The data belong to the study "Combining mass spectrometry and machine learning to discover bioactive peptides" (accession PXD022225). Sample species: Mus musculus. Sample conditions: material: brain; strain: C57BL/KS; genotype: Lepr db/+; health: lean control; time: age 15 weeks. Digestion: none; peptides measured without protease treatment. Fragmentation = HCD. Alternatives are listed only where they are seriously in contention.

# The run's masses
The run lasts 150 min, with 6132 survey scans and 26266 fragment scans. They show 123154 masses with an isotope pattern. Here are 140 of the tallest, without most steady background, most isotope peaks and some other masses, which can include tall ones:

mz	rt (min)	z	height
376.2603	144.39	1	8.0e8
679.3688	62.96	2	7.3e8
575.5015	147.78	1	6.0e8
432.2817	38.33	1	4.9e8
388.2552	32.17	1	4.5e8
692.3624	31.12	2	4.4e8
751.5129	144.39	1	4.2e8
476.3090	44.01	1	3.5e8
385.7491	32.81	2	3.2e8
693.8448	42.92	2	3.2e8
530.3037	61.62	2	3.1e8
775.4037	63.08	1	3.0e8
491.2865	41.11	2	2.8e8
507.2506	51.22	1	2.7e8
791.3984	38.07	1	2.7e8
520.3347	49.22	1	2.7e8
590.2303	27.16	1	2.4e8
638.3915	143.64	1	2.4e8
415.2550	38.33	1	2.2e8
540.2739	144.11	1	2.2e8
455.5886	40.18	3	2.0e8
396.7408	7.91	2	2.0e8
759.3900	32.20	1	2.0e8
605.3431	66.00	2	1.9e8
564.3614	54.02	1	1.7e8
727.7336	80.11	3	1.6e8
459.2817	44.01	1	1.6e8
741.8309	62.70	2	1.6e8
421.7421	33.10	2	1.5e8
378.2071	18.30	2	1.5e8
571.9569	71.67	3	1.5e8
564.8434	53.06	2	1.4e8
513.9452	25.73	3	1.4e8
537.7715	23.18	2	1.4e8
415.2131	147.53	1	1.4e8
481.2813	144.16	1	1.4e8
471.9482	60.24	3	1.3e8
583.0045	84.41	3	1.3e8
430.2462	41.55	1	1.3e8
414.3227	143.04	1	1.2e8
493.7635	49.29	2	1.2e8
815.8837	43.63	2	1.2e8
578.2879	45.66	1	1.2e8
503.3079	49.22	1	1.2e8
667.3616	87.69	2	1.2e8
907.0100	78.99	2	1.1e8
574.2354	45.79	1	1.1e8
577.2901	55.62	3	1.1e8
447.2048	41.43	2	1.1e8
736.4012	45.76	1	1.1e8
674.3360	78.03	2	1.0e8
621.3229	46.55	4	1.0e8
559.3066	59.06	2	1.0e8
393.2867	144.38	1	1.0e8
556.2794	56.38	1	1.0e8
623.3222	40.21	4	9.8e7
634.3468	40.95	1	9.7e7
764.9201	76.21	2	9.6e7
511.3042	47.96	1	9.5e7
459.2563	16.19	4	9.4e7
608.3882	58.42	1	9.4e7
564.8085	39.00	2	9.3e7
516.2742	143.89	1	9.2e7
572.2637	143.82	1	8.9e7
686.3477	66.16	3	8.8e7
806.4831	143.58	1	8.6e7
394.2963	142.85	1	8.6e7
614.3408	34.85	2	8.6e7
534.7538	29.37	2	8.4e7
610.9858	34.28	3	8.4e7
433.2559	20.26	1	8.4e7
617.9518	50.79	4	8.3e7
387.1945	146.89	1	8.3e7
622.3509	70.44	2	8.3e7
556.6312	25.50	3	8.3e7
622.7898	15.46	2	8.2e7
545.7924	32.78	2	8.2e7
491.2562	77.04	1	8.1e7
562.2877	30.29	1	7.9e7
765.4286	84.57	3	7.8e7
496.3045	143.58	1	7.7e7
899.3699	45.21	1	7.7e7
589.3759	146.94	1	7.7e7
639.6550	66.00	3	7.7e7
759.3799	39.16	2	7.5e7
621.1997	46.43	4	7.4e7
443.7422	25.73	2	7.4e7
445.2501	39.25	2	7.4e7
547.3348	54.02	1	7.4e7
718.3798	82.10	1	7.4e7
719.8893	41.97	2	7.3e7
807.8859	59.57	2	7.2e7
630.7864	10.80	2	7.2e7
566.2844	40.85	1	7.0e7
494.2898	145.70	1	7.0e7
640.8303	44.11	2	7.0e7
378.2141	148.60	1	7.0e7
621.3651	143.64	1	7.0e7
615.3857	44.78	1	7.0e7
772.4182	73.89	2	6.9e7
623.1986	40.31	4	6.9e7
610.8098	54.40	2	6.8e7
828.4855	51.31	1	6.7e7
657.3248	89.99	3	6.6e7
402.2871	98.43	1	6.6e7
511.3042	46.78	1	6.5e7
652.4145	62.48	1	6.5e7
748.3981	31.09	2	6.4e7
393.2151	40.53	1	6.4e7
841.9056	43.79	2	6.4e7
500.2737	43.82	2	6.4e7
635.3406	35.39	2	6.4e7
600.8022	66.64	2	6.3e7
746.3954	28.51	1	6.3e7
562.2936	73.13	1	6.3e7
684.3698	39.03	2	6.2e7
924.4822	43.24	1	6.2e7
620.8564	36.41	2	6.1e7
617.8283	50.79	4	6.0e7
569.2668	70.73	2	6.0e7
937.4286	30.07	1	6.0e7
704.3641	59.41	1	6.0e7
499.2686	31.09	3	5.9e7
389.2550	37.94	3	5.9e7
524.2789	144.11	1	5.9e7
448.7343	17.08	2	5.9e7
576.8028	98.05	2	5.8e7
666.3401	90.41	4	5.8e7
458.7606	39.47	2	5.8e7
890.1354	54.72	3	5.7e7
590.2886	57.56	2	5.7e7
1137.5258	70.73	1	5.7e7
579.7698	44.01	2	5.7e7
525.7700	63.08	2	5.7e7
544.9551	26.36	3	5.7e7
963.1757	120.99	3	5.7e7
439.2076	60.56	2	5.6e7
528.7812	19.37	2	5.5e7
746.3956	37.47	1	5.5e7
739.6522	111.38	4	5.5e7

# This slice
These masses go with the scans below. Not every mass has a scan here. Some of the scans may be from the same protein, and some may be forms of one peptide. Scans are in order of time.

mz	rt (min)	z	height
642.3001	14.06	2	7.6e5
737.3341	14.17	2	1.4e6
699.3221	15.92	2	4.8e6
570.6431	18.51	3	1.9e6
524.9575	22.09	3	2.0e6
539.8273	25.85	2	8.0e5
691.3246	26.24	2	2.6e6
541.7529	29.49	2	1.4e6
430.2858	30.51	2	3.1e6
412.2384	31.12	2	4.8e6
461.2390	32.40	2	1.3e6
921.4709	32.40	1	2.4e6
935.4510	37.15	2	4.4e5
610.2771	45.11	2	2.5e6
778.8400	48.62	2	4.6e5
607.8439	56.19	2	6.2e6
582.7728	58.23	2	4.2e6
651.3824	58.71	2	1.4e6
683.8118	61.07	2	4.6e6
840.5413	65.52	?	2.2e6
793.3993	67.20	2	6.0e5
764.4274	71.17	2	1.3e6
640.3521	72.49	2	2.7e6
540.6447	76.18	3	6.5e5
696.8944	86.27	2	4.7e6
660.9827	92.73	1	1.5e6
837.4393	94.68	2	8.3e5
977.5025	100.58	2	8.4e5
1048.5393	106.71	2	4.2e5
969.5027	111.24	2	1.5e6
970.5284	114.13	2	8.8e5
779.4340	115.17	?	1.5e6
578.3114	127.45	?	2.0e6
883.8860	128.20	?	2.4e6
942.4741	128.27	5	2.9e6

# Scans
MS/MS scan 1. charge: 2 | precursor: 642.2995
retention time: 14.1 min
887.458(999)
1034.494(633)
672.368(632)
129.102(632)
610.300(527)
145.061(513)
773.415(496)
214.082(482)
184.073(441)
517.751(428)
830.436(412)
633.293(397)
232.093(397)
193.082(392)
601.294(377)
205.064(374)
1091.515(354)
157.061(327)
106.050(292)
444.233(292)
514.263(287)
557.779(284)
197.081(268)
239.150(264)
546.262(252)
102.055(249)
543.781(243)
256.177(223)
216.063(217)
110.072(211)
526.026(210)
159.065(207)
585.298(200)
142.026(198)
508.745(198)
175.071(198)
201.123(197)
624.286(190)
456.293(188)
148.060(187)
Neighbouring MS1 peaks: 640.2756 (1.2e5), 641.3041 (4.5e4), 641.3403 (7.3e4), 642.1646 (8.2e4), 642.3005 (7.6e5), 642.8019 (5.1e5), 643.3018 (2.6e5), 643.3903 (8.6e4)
Peptide call: VRLSSETGGM(+15.99)GSS [99%]
Protein: Poly(rC)-binding protein 2 (Pcbp2, Q61990)
Peak identities: 887.458 (b9), 1034.494 (b10), 672.368 (b6), 610.300 (p-64(2+)), 145.061 (GS internal), 773.415 (b7), 517.751 (b10(2+)), 830.436 (b8), 633.293 (p-18(2+)), 232.093 (y3-18), 193.082 (y2), 205.064 (GM(+15.99) internal), 1091.515 (b11), 106.050 (y1), 444.233 (b9(2+)), 239.150 (b2-17), 546.262 (b11(2+)), 102.055 (imm E), 256.177 (b2), 508.745 (b10-18(2+)), 175.071 (y2-18), 201.123 (LS internal), 456.293 (b4)

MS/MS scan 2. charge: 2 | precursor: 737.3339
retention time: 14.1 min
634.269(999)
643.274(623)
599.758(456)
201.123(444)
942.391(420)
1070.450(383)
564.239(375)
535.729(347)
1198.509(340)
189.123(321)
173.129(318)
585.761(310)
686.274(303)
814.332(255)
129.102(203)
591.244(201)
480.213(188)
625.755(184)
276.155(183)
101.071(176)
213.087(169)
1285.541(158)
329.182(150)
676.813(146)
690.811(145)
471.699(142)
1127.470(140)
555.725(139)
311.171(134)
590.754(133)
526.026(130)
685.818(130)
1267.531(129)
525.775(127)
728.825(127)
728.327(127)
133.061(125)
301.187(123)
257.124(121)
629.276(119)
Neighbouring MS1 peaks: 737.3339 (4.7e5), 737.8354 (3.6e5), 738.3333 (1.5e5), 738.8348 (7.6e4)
Peptide call: PDSRDDQQQGASLG [99%]
Protein: Long-chain-fatty-acid--CoA ligase ACSBG1 (Acsbg1, Q99PU5)
Peak identities: 634.269 (b12-18(2+)), 643.274 (b12(2+)), 599.758 (b11(2+)), 201.123 (SL internal), 942.391 (b8), 1070.450 (b9), 564.239 (b10(2+)), 535.729 (b9(2+)), 1198.509 (b11), 189.123 (y2), 173.129 (SL-28 internal), 686.274 (b6), 814.332 (b7), 591.244 (b11-17(2+)), 276.155 (y3), 101.071 (imm Q), 213.087 (b2), 1285.541 (b12), 329.182 (y4-18), 690.811 (b13-18(2+)), 471.699 (b8(2+)), 1127.470 (b10), 555.725 (b10-17(2+)), 590.754 (b11-18(2+)), 1267.531 (b12-18), 728.825 (p-17(2+)), 728.327 (p-18(2+)), 257.124 (QQ internal)

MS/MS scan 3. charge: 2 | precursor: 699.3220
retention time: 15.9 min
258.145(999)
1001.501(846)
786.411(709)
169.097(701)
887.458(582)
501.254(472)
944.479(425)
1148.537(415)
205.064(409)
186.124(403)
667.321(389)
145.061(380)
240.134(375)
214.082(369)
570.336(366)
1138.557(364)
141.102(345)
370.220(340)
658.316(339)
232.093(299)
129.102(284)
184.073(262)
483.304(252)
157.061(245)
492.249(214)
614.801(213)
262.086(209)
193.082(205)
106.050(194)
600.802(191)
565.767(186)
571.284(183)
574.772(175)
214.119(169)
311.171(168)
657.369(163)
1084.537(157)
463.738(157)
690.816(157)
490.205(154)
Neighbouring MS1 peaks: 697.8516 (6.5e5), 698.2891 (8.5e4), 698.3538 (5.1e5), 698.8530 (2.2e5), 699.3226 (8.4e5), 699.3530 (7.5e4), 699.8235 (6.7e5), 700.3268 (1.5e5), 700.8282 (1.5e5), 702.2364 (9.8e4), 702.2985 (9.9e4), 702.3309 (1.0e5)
Relative to scan 1, the neutral mass is about 114.05 Da heavier. Recurring here: scan 1's y1 and y2. Moved by the same mass: scan 1's b2 to 370.220 (b3 here), b4 to 570.336 (b5 here), b6 to 786.411 (b7 here), b7 to 887.458 (b8 here), b8 to 944.479 (b9 here).
Peptide call: NVRLSSETGGM(+15.99)GSS [99%]
Protein: Poly(rC)-binding protein 2 (Pcbp2, Q61990)
Peak identities: 1001.501 (b10), 786.411 (b7), 887.458 (b8), 501.254 (b10(2+)), 944.479 (b9), 1148.537 (b11), 205.064 (GM(+15.99) internal), 186.124 (a2), 667.321 (p-64(2+)), 145.061 (GS internal), 570.336 (b5), 370.220 (b3), 232.093 (y3-18), 483.304 (b4), 492.249 (b10-18(2+)), 262.086 (GGM(+15.99) internal), 193.082 (y2), 106.050 (y1), 565.767 (b11-18(2+)), 574.772 (b11(2+)), 214.119 (b2), 657.369 (b6), 1084.537 (b11-64), 463.738 (b9-18(2+))

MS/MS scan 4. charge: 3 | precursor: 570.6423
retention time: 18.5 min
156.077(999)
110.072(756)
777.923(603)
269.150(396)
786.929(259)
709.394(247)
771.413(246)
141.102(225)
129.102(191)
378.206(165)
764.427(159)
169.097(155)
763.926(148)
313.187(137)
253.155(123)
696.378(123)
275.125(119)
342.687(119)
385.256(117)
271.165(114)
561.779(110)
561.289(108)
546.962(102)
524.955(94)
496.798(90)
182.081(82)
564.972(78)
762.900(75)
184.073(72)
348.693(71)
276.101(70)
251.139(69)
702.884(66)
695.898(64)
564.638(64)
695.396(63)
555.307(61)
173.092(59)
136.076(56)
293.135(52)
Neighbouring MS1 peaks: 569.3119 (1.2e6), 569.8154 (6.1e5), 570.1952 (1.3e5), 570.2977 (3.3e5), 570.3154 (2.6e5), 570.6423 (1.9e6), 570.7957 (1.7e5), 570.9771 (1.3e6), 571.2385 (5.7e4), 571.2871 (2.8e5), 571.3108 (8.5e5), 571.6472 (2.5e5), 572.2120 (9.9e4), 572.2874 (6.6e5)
Peptide call: APPGRVAFAAVRSHHH [60%]
Protein: Cerebellin-3 (Cbln3, Q9JHG0), if the peptide is right
Peak identities: 156.077 (y1), 110.072 (imm H), 777.923 (b15(2+)), 709.394 (b14(2+)), 771.413 (y14(2+)), 141.102 (a2), 169.097 (b2), 275.125 (y2-18), 546.962 (y15(3+)), 564.972 (p-18(3+) isotope), 762.900 (y14-17(2+)), 564.638 (p-18(3+)), 293.135 (y2)

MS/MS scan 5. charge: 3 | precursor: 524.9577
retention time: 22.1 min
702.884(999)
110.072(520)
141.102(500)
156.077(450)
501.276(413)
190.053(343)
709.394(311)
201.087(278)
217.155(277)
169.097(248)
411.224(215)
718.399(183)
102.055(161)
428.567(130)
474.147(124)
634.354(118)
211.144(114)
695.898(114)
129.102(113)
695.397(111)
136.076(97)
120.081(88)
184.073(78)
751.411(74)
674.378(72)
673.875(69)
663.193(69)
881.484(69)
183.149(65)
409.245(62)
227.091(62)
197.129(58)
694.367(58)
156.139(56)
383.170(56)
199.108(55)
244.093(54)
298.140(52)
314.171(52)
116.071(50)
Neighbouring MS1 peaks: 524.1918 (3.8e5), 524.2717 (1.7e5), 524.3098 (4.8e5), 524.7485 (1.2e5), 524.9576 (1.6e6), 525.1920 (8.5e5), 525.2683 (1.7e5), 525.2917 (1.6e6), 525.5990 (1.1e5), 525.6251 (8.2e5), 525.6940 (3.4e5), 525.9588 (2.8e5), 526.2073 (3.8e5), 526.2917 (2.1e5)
Peptide call: APPGRVAFAAVRSHH [60%]
Protein: Cerebellin-3 (Cbln3, Q9JHG0), if the peptide is right
Peak identities: 702.884 (y13(2+)), 110.072 (imm H), 141.102 (a2), 156.077 (y1), 501.276 (y14(3+)), 709.394 (b14(2+)), 169.097 (b2), 120.081 (imm F), 751.411 (y14(2+)), 694.367 (y13-17(2+))

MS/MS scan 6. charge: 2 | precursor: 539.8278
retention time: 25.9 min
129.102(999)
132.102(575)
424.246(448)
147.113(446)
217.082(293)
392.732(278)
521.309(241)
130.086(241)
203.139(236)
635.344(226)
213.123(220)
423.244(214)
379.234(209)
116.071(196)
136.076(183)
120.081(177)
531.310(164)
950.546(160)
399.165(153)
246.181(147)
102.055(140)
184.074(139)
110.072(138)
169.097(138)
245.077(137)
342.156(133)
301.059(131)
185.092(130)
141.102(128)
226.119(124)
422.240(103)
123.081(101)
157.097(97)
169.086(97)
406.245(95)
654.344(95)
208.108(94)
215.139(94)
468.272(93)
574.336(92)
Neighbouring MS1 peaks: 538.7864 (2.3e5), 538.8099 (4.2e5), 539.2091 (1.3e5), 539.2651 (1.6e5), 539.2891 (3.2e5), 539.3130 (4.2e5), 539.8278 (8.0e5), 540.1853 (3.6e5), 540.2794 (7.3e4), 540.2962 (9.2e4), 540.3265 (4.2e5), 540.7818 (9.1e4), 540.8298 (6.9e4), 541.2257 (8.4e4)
Peptide call: KNKYWLVK [90%]
Protein: Procathepsin L (Ctsl, P06797)
Peak identities: 129.102 (y1-18), 147.113 (y1), 130.086 (y1-17), 136.076 (imm Y), 531.310 (p-17(2+)), 950.546 (y7), 246.181 (y2), 226.119 (b2-17)

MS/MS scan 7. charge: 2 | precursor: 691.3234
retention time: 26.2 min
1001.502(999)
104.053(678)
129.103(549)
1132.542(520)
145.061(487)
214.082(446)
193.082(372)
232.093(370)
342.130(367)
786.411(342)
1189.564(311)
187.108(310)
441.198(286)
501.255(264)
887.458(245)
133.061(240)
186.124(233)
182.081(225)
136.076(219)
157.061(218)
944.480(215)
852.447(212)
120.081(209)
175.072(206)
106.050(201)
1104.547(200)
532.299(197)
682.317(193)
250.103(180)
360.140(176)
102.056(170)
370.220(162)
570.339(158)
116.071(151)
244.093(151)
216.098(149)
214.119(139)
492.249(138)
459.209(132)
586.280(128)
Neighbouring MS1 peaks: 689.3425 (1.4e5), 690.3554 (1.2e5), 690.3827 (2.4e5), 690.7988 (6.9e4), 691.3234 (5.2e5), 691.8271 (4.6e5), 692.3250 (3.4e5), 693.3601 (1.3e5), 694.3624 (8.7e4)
Compared with scan 3, the neutral mass is about 16.00 Da lighter. Recurring here: scan 3's b5, b7, b8, b9, b10, b10(2+), y1 and y2. Moved by the same mass: that scan's b11 to 1132.542.
Peptide call: NVRLSSETGGMGSS [99%]
Protein: Poly(rC)-binding protein 2 (Pcbp2, Q61990)
Peak identities: 1001.502 (b10), 104.053 (imm M), 1132.542 (b11), 145.061 (GS internal), 193.082 (y2), 232.093 (y3-18), 786.411 (b7), 1189.564 (b12), 501.255 (b10(2+)), 887.458 (b8), 186.124 (a2), 944.480 (b9), 175.072 (y2-18), 106.050 (y1), 1104.547 (a11), 682.317 (p-18(2+)), 250.103 (y3), 102.056 (imm E), 370.220 (b3), 570.339 (b5), 216.098 (TGG internal), 214.119 (b2), 492.249 (b10-18(2+)), 586.280 (b12-18(2+))

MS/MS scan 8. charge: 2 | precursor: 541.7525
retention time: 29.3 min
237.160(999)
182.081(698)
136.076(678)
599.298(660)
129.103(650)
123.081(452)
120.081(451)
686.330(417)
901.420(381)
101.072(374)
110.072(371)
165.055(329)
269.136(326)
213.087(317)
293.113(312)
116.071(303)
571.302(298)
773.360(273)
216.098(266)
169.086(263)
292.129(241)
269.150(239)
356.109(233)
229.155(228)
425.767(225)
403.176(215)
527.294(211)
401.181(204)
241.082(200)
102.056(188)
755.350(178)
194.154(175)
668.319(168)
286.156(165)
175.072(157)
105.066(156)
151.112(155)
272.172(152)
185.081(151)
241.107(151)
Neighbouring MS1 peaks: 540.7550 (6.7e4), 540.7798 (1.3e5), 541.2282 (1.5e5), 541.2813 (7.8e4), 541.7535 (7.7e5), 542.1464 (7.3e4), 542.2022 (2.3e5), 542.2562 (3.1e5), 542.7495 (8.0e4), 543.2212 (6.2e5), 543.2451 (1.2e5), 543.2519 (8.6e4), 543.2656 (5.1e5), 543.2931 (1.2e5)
Peptide call: MRDPVSSQY [99%]
Protein: Protein AF1q (Mllt11, P97783)
Peak identities: 182.081 (y1), 136.076 (imm Y), 599.298 (b5), 686.330 (b6), 901.420 (b8), 101.072 (imm Q), 293.113 (y2-17), 571.302 (a5), 773.360 (b7), 292.129 (y2-18), 403.176 (b3), 755.350 (b7-18), 668.319 (b6-18)

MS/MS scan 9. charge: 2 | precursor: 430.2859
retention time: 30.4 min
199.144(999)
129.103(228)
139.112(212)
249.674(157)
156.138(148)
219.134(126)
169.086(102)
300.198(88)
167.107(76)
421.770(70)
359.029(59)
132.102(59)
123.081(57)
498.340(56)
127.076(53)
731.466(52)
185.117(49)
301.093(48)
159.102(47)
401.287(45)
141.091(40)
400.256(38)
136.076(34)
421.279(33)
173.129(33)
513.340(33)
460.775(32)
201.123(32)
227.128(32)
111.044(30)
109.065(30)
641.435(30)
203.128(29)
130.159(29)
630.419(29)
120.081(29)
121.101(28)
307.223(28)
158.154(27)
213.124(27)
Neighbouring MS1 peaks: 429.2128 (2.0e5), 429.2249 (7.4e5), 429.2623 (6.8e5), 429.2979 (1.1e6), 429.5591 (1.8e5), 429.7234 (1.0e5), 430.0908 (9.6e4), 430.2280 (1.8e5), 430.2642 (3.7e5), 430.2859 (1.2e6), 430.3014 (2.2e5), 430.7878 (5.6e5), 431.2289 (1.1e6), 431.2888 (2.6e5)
Peptide call: KTGKLISL [90%]
Protein: Procathepsin L (Ctsl, P06797) (or a close relative)
Peak identities: 219.134 (y2), 421.770 (p-17(2+)), 132.102 (y1), 731.466 (y7), 421.279 (p-18(2+)), 201.123 (y2-18), 641.435 (b6), 630.419 (y6), 213.124 (b2-17)

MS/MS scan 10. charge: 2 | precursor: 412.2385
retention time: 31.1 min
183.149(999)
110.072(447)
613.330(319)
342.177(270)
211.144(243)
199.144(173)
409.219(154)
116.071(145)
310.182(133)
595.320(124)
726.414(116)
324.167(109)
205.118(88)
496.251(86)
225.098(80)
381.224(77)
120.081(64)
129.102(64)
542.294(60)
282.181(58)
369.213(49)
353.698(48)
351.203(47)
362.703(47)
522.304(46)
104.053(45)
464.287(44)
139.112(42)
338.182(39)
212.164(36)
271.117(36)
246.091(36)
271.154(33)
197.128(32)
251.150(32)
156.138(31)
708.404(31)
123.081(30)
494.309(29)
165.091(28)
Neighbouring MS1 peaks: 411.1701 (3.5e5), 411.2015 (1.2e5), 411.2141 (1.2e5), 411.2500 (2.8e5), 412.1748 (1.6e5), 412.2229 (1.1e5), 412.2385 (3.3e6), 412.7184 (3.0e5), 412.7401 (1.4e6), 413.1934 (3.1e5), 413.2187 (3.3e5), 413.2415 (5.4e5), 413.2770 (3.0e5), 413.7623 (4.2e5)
Peptide call: PIASIHSV [99%]
Protein: Protein AF1q (Mllt11, P97783)
Peak identities: 183.149 (a2), 110.072 (imm H), 613.330 (y6), 342.177 (y3), 211.144 (b2), 409.219 (ASIH internal), 310.182 (b6(2+)), 595.320 (y6-18), 726.414 (y7), 324.167 (y3-18), 205.118 (y2), 225.098 (HS internal), 542.294 (y5), 282.181 (b3), 369.213 (b4), 353.698 (b7(2+)), 351.203 (b4-18), 464.287 (b5-18), 338.182 (SIH internal), 251.150 (IH internal), 708.404 (y7-18)

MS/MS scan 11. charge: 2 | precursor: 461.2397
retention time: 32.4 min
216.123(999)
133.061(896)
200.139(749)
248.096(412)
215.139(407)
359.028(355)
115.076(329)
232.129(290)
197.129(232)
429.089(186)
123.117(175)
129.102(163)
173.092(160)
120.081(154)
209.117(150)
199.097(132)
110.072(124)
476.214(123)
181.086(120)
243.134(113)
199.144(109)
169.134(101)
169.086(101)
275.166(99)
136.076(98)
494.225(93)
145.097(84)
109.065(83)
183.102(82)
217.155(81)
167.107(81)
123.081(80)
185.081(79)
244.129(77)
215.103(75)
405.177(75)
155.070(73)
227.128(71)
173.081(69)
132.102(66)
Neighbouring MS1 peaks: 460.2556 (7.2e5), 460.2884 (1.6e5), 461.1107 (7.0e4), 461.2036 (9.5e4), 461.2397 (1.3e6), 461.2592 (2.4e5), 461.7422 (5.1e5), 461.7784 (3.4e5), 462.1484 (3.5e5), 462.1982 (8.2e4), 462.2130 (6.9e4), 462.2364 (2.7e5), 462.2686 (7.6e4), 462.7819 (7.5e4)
Peptide call: TAASYPVVN [99%]
Protein: Procathepsin L (Ctsl, P06797)
Peak identities: 133.061 (y1), 232.129 (y2), 173.092 (b2), 476.214 (b5-18), 136.076 (imm Y), 494.225 (b5), 145.097 (a2), 244.129 (b3), 215.103 (y2-17)

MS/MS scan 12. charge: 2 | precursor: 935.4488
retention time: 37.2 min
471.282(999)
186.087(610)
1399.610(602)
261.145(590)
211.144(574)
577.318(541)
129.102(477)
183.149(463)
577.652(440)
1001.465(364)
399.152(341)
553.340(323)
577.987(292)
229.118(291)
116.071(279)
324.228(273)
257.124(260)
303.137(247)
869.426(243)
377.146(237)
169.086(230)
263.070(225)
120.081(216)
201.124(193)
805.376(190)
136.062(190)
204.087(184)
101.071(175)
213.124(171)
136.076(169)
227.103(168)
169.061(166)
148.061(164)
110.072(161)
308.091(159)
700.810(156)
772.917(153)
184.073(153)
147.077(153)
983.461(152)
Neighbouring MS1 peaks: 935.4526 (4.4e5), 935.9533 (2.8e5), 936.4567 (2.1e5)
Peptide call: GQASGTEQKNPEGDPLLE [90%]
Protein: Protein AF1q (Mllt11, P97783)
Peak identities: 471.282 (y4), 186.087 (b2), 1399.610 (b14), 261.145 (y2), 1001.465 (b10), 399.152 (PEGD internal), 324.228 (PLL internal), 257.124 (b3), 869.426 (y8), 805.376 (b16(2+)), 101.071 (imm Q), 169.061 (b2-17), 148.061 (y1), 983.461 (y9)

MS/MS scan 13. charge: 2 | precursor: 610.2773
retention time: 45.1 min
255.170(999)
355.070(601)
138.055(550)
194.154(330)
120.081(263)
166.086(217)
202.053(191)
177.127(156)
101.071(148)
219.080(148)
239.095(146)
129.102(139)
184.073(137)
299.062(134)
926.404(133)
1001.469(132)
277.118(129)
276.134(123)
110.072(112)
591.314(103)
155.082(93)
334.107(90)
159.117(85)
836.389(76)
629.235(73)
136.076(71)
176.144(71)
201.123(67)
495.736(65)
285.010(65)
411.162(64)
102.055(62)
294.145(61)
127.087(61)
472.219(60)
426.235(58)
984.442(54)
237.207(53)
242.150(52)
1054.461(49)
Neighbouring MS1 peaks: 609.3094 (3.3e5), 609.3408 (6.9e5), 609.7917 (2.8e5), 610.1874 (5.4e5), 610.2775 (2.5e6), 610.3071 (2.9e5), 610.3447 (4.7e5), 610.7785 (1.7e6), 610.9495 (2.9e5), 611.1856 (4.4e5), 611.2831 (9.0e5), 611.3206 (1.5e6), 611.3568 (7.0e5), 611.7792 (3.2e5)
Peptide call: AM(+15.99)DASHPSLQF [99%]
Protein: Procathepsin L (Ctsl, P06797)
Peak identities: 120.081 (imm F), 166.086 (y1), 101.071 (imm Q), 219.080 (b2), 926.404 (b9), 1001.469 (y9), 277.118 (y2-17), 276.134 (y2-18), 110.072 (imm H), 591.314 (y5), 155.082 (b2-64), 334.107 (b3), 629.235 (b6), 411.162 (DASH internal), 294.145 (y2), 426.235 (PSLQ internal), 984.442 (y9-17), 1054.461 (b10)

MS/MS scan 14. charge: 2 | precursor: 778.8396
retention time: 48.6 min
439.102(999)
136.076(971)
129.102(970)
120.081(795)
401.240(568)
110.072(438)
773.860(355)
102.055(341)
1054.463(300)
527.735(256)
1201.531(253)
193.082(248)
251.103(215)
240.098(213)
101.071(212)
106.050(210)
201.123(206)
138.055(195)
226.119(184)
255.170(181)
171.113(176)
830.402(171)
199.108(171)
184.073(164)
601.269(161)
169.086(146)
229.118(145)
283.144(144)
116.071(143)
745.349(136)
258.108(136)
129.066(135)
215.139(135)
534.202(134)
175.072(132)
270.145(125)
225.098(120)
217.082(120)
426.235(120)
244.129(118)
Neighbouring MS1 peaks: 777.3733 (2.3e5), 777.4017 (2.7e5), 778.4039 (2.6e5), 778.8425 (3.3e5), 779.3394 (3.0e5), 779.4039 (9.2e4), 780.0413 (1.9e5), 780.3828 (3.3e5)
Peptide call: AM(+15.99)DASHPSLQFYSS [90%]
Protein: Procathepsin L (Ctsl, P06797)
Peak identities: 136.076 (imm Y), 120.081 (imm F), 110.072 (imm H), 1054.463 (b10), 527.735 (b10(2+)), 1201.531 (b11), 193.082 (y2), 101.071 (imm Q), 106.050 (y1), 601.269 (b11(2+)), 175.072 (y2-18), 426.235 (PSLQ internal)

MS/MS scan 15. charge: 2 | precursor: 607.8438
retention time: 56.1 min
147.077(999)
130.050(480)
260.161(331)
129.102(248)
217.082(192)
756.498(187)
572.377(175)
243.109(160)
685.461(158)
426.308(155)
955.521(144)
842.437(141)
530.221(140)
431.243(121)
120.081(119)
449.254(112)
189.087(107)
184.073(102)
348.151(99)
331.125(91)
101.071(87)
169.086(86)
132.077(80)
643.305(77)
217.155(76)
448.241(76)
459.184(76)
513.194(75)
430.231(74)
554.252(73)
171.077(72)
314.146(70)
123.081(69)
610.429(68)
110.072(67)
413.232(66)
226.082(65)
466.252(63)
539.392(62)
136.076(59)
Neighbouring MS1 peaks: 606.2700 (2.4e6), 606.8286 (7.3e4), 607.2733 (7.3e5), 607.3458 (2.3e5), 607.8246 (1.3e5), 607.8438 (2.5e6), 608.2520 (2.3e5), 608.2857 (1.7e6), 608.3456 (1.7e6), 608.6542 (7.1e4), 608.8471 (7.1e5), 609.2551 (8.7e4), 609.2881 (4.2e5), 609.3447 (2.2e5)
Peptide call: TDNQAIKALLQ [99%]
Protein: Myotrophin (Mtpn, P62774)
Peak identities: 147.077 (y1), 130.050 (y1-17), 260.161 (y2), 217.082 (b2), 756.498 (y7), 572.377 (y5), 243.109 (NQ internal), 685.461 (y6), 426.308 (IKAL internal), 955.521 (b9), 842.437 (b8), 530.221 (b5), 189.087 (a2), 331.125 (b3), 101.071 (imm Q), 643.305 (b6), 459.184 (b4), 513.194 (b5-17), 314.146 (NQA internal)

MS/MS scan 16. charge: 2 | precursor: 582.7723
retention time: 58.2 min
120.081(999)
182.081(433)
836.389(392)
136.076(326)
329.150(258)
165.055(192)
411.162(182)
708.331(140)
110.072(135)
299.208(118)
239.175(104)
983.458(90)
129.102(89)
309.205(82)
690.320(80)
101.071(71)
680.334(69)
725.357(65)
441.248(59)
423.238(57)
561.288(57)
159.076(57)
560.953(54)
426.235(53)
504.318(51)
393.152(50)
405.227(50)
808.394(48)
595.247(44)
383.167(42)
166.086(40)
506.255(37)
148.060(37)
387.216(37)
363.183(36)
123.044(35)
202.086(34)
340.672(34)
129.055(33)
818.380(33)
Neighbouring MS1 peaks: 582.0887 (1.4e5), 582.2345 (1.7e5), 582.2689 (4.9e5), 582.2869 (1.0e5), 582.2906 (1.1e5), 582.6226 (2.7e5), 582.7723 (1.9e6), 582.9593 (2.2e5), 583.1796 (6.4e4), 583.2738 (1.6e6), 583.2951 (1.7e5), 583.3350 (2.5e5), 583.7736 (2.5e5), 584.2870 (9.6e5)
Peptide call: DASHPSLQFY [99%]
Protein: Procathepsin L (Ctsl, P06797)
Peak identities: 120.081 (imm F), 182.081 (y1), 836.389 (b8), 136.076 (imm Y), 329.150 (y2), 411.162 (b4), 708.331 (b7), 110.072 (imm H), 983.458 (b9), 690.320 (b7-18), 101.071 (imm Q), 680.334 (a7), 159.076 (a2), 426.235 (PSLQ internal), 393.152 (b4-18), 808.394 (a8), 595.247 (b6), 383.167 (a4), 818.380 (b8-18)

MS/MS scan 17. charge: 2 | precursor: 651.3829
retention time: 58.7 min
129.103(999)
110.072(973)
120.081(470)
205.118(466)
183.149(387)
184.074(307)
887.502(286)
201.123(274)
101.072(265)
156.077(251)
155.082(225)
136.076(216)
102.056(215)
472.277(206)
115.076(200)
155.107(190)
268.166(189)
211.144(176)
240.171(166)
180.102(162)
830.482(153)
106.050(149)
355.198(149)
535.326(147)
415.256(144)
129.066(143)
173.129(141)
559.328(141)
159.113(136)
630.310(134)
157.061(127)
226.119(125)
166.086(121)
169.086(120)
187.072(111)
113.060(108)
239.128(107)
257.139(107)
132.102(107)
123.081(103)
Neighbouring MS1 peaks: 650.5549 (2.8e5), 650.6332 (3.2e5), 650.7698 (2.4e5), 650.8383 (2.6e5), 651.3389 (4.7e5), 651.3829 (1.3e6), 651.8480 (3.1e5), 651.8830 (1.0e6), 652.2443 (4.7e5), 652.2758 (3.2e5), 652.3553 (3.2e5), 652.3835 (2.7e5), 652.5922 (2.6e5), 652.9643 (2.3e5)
Peptide call: LM(+15.99)KAVATVGPISV [90%]
Protein: Procathepsin L (Ctsl, P06797)
Peak identities: 205.118 (y2), 887.502 (b9), 472.277 (y5), 830.482 (b8), 415.256 (y4), 559.328 (b5)

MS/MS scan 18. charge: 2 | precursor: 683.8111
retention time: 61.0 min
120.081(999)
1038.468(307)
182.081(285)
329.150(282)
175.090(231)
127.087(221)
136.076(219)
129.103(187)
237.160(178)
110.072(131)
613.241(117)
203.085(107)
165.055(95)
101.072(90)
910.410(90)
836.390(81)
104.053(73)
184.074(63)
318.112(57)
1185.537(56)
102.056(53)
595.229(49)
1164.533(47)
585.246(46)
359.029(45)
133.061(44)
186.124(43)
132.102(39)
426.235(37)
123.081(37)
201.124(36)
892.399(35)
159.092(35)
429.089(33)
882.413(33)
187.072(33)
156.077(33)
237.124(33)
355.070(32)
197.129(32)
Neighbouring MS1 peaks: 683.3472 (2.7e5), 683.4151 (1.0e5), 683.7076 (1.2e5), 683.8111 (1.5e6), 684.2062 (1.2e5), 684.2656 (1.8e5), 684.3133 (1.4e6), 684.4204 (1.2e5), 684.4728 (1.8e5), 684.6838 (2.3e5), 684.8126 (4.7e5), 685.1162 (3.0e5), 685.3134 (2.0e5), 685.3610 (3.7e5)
Relative to scan 16, this peptide measures about 202.08 Da heavier. Shared peaks include scan 16's y1 and y2. Moved by the same mass: scan 16's b4 to 613.241 (b6 here), b7 to 910.410 (b9 here), b8 to 1038.468 (b10 here), b9 to 1185.537 (b11 here).
Peptide call: AMDASHPSLQFY [99%]
Protein: Procathepsin L (Ctsl, P06797)
Peak identities: 120.081 (imm F), 1038.468 (b10), 182.081 (y1), 329.150 (y2), 175.090 (a2), 136.076 (imm Y), 110.072 (imm H), 613.241 (b6), 203.085 (b2), 101.072 (imm Q), 910.410 (b9), 104.053 (imm M), 318.112 (b3), 1185.537 (b11), 595.229 (b6-18), 1164.533 (y10), 585.246 (a6), 426.235 (PSLQ internal), 201.124 (SL internal), 892.399 (b9-18), 882.413 (a9), 187.072 (DA internal)

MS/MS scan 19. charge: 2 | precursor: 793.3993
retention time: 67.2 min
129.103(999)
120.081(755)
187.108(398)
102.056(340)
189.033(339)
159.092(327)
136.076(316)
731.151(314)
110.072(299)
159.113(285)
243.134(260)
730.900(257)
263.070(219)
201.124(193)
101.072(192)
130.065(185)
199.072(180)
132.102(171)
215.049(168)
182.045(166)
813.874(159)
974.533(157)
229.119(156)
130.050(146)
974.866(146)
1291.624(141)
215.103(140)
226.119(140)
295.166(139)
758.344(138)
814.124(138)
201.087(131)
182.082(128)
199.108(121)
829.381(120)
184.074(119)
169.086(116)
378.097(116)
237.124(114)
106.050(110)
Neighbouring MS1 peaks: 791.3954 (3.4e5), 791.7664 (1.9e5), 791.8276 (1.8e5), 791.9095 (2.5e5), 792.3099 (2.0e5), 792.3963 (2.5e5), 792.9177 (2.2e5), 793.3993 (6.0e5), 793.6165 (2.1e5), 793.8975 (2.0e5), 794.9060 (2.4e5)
Peptide call: unassigned

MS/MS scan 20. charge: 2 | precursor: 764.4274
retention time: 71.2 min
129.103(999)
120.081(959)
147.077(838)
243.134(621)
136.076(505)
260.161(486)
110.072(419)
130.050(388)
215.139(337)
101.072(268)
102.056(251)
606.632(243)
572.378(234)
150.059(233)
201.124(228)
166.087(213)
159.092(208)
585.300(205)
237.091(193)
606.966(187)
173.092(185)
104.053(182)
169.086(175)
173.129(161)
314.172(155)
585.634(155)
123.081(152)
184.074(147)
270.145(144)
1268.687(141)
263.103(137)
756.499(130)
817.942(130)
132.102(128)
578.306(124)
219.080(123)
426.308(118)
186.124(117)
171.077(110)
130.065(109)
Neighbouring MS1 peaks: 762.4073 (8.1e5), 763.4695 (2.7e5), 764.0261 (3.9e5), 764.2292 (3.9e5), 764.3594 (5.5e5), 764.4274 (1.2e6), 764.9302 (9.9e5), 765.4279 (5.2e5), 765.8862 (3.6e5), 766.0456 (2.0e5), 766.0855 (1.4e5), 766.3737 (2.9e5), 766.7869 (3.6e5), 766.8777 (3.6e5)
Relative to scan 15, the neutral mass is about 313.17 Da heavier. The peaks in common include that scan's y1, y2, y5 and y7. Moved by the same mass: scan 15's b9 to 1268.687 (b12 here).
Peptide call: LEATDNQAIKALLQ [99%]
Protein: Myotrophin (Mtpn, P62774)
Peak identities: 147.077 (y1), 243.134 (b2), 260.161 (y2), 130.050 (y1-17), 215.139 (a2), 101.072 (imm Q), 102.056 (imm E), 572.378 (y5), 314.172 (b3), 1268.687 (b12), 756.499 (y7), 578.306 (b11(2+)), 426.308 (IKAL internal)

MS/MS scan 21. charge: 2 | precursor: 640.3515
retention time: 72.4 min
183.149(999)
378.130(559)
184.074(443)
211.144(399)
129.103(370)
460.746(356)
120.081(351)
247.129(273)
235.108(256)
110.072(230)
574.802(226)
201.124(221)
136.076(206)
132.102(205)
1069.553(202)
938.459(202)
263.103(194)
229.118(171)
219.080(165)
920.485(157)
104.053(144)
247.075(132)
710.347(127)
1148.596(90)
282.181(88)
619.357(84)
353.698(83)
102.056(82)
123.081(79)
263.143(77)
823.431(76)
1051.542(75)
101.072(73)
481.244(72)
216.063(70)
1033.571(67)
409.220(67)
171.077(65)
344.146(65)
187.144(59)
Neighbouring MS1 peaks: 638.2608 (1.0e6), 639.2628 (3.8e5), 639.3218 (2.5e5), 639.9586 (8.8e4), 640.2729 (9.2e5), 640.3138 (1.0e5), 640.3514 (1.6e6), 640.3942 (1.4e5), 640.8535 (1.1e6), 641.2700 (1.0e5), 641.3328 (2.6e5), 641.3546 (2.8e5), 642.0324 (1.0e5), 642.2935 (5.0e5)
Relative to scan 10, the neutral mass is about 456.23 Da heavier. The peaks in common include scan 10's b2, b3 and b7(2+). Moved by the same mass: scan 10's y6 to 1069.553 (y10 here).
Peptide call: PIASIHSVDLDL [99%]
Protein: Protein AF1q (Mllt11, P97783)
Peak identities: 183.149 (a2), 211.144 (b2), 460.746 (b9(2+)), 247.129 (y2), 110.072 (imm H), 574.802 (b11(2+)), 201.124 (SI internal), 132.102 (y1), 1069.553 (y10), 229.118 (y2-18), 920.485 (b9), 1148.596 (b11), 282.181 (b3), 619.357 (b6), 353.698 (b7(2+)), 1051.542 (y10-18), 1033.571 (b10), 409.220 (ASIH internal), 344.146 (DLD internal)

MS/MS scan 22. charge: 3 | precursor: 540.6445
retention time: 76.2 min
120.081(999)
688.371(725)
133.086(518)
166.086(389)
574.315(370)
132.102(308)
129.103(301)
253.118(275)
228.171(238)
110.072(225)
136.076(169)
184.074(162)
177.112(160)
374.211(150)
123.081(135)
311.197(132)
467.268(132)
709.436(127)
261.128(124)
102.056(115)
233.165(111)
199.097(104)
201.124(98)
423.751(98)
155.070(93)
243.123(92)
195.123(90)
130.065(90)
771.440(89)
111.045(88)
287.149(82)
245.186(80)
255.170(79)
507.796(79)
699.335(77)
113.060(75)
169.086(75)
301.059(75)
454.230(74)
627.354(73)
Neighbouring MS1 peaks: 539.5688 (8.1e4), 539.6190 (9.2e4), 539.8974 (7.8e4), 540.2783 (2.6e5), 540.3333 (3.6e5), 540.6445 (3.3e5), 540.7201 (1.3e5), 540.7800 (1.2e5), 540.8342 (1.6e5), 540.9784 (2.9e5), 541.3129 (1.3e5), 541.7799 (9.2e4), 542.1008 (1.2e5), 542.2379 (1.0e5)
Peptide call: RAPIASIHSVDLDLL [90%]
Protein: Protein AF1q (Mllt11, P97783)
Peak identities: 688.371 (b13(2+)), 574.315 (b11(2+)), 132.102 (y1), 110.072 (imm H), 467.268 (b9(2+)), 709.436 (b7), 423.751 (b8(2+)), 245.186 (y2), 507.796 (b10-18(2+))

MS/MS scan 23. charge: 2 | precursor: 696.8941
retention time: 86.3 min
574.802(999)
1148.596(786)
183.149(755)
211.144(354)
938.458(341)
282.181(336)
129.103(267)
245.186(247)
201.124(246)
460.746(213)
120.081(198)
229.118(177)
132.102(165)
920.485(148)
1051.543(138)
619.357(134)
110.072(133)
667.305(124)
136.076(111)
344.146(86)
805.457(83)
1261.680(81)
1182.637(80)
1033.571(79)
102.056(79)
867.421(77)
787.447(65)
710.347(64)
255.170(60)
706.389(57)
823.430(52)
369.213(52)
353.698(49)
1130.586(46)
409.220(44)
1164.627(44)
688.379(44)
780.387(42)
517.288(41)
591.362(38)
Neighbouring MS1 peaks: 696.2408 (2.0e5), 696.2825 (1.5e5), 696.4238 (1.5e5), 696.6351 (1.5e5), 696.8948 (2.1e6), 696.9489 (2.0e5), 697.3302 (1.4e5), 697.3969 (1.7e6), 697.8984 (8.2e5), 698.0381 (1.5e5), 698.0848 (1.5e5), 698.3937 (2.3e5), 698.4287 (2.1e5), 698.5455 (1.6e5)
Compared with scan 21, the neutral mass is about 113.09 Da heavier. Shared peaks include scan 21's b6, b7(2+), b9, b9(2+), b10, b11, b11(2+) and y1. Moved by the same mass: that scan's y10 to 1182.637 (y11 here).
Peptide call: PIASIHSVDLDLL [99%]
Protein: Protein AF1q (Mllt11, P97783)
Peak identities: 574.802 (b11(2+)), 1148.596 (b11), 183.149 (a2), 211.144 (b2), 282.181 (b3), 245.186 (y2), 201.124 (SI internal), 460.746 (b9(2+)), 229.118 (DL internal), 132.102 (y1), 920.485 (b9), 619.357 (b6), 110.072 (imm H), 344.146 (DLD internal), 805.457 (b8), 1261.680 (b12), 1182.637 (y11), 1033.571 (b10), 787.447 (b8-18), 706.389 (b7), 369.213 (b4), 353.698 (b7(2+)), 1130.586 (b11-18), 409.220 (ASIH internal), 1164.627 (y11-18), 688.379 (p-17(2+)), 517.288 (b10(2+)), 591.362 (a6)

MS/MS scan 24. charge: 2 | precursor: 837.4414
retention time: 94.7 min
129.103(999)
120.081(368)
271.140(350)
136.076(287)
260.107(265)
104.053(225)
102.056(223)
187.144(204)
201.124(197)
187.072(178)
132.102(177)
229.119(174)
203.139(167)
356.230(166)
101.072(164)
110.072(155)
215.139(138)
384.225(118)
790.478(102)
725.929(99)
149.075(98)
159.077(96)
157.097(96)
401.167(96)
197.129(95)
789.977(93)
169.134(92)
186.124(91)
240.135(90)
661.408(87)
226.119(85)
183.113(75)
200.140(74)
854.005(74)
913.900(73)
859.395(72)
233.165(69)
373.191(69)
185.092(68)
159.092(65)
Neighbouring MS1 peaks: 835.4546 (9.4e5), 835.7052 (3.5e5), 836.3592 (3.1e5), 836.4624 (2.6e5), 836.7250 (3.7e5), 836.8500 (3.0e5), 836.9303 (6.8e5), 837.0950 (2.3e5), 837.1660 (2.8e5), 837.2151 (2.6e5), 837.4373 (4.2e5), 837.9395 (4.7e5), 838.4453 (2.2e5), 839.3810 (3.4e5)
Peptide call: AGLMGLAGGVVGAGM(+15.99)AAAAL [55%]
Protein: RING finger protein 112 (Rnf112, Q96DY5), if the peptide is right
Peak identities: 104.053 (imm M), 132.102 (y1), 203.139 (y2), 101.072 (a2), 373.191 (b4)

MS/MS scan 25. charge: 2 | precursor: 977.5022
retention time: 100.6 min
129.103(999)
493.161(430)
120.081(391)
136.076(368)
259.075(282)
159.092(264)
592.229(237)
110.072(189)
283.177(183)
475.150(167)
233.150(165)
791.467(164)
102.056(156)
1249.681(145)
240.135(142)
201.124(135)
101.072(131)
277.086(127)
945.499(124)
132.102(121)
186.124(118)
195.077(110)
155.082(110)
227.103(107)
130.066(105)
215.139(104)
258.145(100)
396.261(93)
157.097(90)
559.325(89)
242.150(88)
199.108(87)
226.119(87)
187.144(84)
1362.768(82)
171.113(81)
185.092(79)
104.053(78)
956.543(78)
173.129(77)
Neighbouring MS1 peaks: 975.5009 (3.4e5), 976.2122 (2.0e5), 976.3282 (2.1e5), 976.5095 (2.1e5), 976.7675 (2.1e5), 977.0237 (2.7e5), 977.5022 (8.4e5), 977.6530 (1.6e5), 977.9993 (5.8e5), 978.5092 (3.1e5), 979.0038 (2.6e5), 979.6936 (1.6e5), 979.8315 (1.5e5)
Peptide call: (+42.01)-SM(+15.99)TDVLSAEDIKKAIGAF [60%]
Protein: Parvalbumin alpha (Pvalb, P32848), if the peptide is right
Peak identities: 493.161 (b4), 120.081 (imm F), 259.075 (b2-18), 592.229 (b5), 475.150 (b4-18), 102.056 (a1), 1249.681 (y12), 277.086 (b2), 945.499 (p-64(2+)), 242.150 (AIG internal), 1362.768 (y13), 104.053 (imm M)

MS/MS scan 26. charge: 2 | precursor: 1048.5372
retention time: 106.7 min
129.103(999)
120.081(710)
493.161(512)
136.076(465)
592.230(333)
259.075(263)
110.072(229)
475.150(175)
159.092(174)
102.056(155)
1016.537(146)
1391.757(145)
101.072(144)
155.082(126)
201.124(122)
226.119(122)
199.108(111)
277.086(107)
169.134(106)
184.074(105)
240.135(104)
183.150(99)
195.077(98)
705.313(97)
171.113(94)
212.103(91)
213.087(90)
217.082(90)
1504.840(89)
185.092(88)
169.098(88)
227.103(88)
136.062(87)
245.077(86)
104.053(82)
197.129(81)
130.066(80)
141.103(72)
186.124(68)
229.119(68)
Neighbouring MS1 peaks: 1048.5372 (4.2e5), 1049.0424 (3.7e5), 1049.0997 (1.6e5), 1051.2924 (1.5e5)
Peptide call: (+42.01)-SM(+15.99)TDVLSAEDIKKAIGAFAA [60%]
Protein: Parvalbumin alpha (Pvalb, P32848), if the peptide is right
Peak identities: 120.081 (imm F), 493.161 (b4), 592.230 (b5), 259.075 (b2-18), 475.150 (b4-18), 102.056 (a1), 1016.537 (p-64(2+)), 1391.757 (y14), 277.086 (b2), 705.313 (b6), 213.087 (b2-64), 1504.840 (y15), 104.053 (imm M)

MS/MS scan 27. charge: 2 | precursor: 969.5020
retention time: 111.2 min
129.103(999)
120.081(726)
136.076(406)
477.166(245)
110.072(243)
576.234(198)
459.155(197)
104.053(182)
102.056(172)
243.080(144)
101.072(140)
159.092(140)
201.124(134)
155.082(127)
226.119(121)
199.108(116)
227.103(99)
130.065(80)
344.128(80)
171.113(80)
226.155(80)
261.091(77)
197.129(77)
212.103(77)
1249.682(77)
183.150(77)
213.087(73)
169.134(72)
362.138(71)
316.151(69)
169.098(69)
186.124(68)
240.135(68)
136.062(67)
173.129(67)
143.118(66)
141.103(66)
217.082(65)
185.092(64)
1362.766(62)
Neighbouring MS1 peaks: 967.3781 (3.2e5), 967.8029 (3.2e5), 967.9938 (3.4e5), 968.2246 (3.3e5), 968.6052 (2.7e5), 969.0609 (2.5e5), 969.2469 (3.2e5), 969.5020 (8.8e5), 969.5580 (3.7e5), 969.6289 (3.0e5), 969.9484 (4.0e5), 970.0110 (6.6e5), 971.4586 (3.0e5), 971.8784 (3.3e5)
Peptide call: (+42.01)-SMTDVLSAEDIKKAIGAF [90%]
Protein: Parvalbumin alpha (Pvalb, P32848)
Peak identities: 120.081 (imm F), 477.166 (b4), 576.234 (b5), 459.155 (b4-18), 104.053 (imm M), 102.056 (a1), 243.080 (b2-18), 344.128 (b3-18), 261.091 (b2), 1249.682 (y12), 362.138 (b3), 316.151 (TDV internal), 1362.766 (y13)

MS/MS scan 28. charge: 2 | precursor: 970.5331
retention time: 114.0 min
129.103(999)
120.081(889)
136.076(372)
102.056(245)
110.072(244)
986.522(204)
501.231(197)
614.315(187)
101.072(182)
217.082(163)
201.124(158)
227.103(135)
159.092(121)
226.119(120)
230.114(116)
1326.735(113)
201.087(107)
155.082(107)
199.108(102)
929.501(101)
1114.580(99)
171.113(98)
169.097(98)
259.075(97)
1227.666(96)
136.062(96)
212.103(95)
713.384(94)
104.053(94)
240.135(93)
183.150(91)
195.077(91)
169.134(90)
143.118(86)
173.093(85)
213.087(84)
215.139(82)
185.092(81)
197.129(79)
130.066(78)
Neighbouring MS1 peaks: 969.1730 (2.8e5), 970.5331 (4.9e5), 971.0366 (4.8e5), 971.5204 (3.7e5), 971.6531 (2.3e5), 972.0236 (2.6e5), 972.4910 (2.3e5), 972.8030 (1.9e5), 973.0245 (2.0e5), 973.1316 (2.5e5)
Peptide call: (+42.01)-TTQQIVLQGPGPWGFRL [90%]
Protein: PDZ and LIM domain protein 1 (Pdlim1, O70400)
Peak identities: 120.081 (imm F), 986.522 (y9), 501.231 (b4), 614.315 (b5), 101.072 (imm Q), 227.103 (b2-18), 159.092 (imm W), 1326.735 (y12), 929.501 (y8), 1114.580 (y10), 1227.666 (y11), 212.103 (GPG internal), 713.384 (b6)

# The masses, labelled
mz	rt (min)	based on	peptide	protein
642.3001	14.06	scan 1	VRLSSETGGM(+15.99)GSS	Pcbp2
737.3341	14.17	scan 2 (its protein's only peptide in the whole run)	PDSRDDQQQGASLG	Acsbg1 (rests on one peptide)
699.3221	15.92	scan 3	NVRLSSETGGM(+15.99)GSS	Pcbp2
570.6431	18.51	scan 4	APPGRVAFAAVRSHHH (uncertain)	Cbln3, if the peptide is right
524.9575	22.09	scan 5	APPGRVAFAAVRSHH (uncertain)	Cbln3, if the peptide is right
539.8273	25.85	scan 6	KNKYWLVK	Ctsl
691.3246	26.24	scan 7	NVRLSSETGGMGSS	Pcbp2
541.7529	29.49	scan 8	MRDPVSSQY	Mllt11
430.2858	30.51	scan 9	KTGKLISL	Ctsl (or a close relative)
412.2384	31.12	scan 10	PIASIHSV	Mllt11
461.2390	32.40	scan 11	TAASYPVVN	Ctsl
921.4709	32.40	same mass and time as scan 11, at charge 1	TAASYPVVN	Ctsl
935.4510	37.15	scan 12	GQASGTEQKNPEGDPLLE	Mllt11
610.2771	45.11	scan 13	AM(+15.99)DASHPSLQF	Ctsl
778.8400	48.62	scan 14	AM(+15.99)DASHPSLQFYSS	Ctsl
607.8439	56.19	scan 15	TDNQAIKALLQ	Mtpn
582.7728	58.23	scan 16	DASHPSLQFY	Ctsl
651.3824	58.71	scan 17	LM(+15.99)KAVATVGPISV	Ctsl
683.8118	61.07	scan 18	AMDASHPSLQFY	Ctsl
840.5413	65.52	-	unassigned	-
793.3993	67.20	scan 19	unassigned	-
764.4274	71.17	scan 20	LEATDNQAIKALLQ	Mtpn
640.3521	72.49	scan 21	PIASIHSVDLDL	Mllt11
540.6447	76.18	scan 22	RAPIASIHSVDLDLL	Mllt11
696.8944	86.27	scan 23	PIASIHSVDLDLL	Mllt11
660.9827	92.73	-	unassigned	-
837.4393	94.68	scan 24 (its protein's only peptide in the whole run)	AGLMGLAGGVVGAGM(+15.99)AAAAL (uncertain)	Rnf112, if the peptide is right (rests on one peptide)
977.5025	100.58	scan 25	(+42.01)-SM(+15.99)TDVLSAEDIKKAIGAF (uncertain)	Pvalb, if the peptide is right
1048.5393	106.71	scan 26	(+42.01)-SM(+15.99)TDVLSAEDIKKAIGAFAA (uncertain)	Pvalb, if the peptide is right
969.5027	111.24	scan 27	(+42.01)-SMTDVLSAEDIKKAIGAF	Pvalb
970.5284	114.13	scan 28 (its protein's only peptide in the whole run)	(+42.01)-TTQQIVLQGPGPWGFRL	Pdlim1 (rests on one peptide)
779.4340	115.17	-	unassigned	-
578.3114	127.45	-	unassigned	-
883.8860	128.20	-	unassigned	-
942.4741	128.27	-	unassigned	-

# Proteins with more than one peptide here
- Scans 1, 3 and 7: 2 peptides of Poly(rC)-binding protein 2 (Pcbp2, Q61990). These scans cover residues 349-362 of its 362 residues.
- Scans 6, 9, 11, 13, 14, 16, 17 and 18: 8 peptides of Procathepsin L (Ctsl, P06797). These scans cover residues 154-161, 235-261, 292-299 and 326-334 of its 334 residues. 1 of the peptides could also come from a close relative.
- Scans 8, 10, 12, 21, 22 and 23: 6 peptides of Protein AF1q (Mllt11, P97783). These scans cover residues 1-9, 51-68 and 76-90 of its 90 residues.
- Scans 15 and 20: 2 peptides of Myotrophin (Mtpn, P62774). These scans cover residues 105-118 of its 118 residues.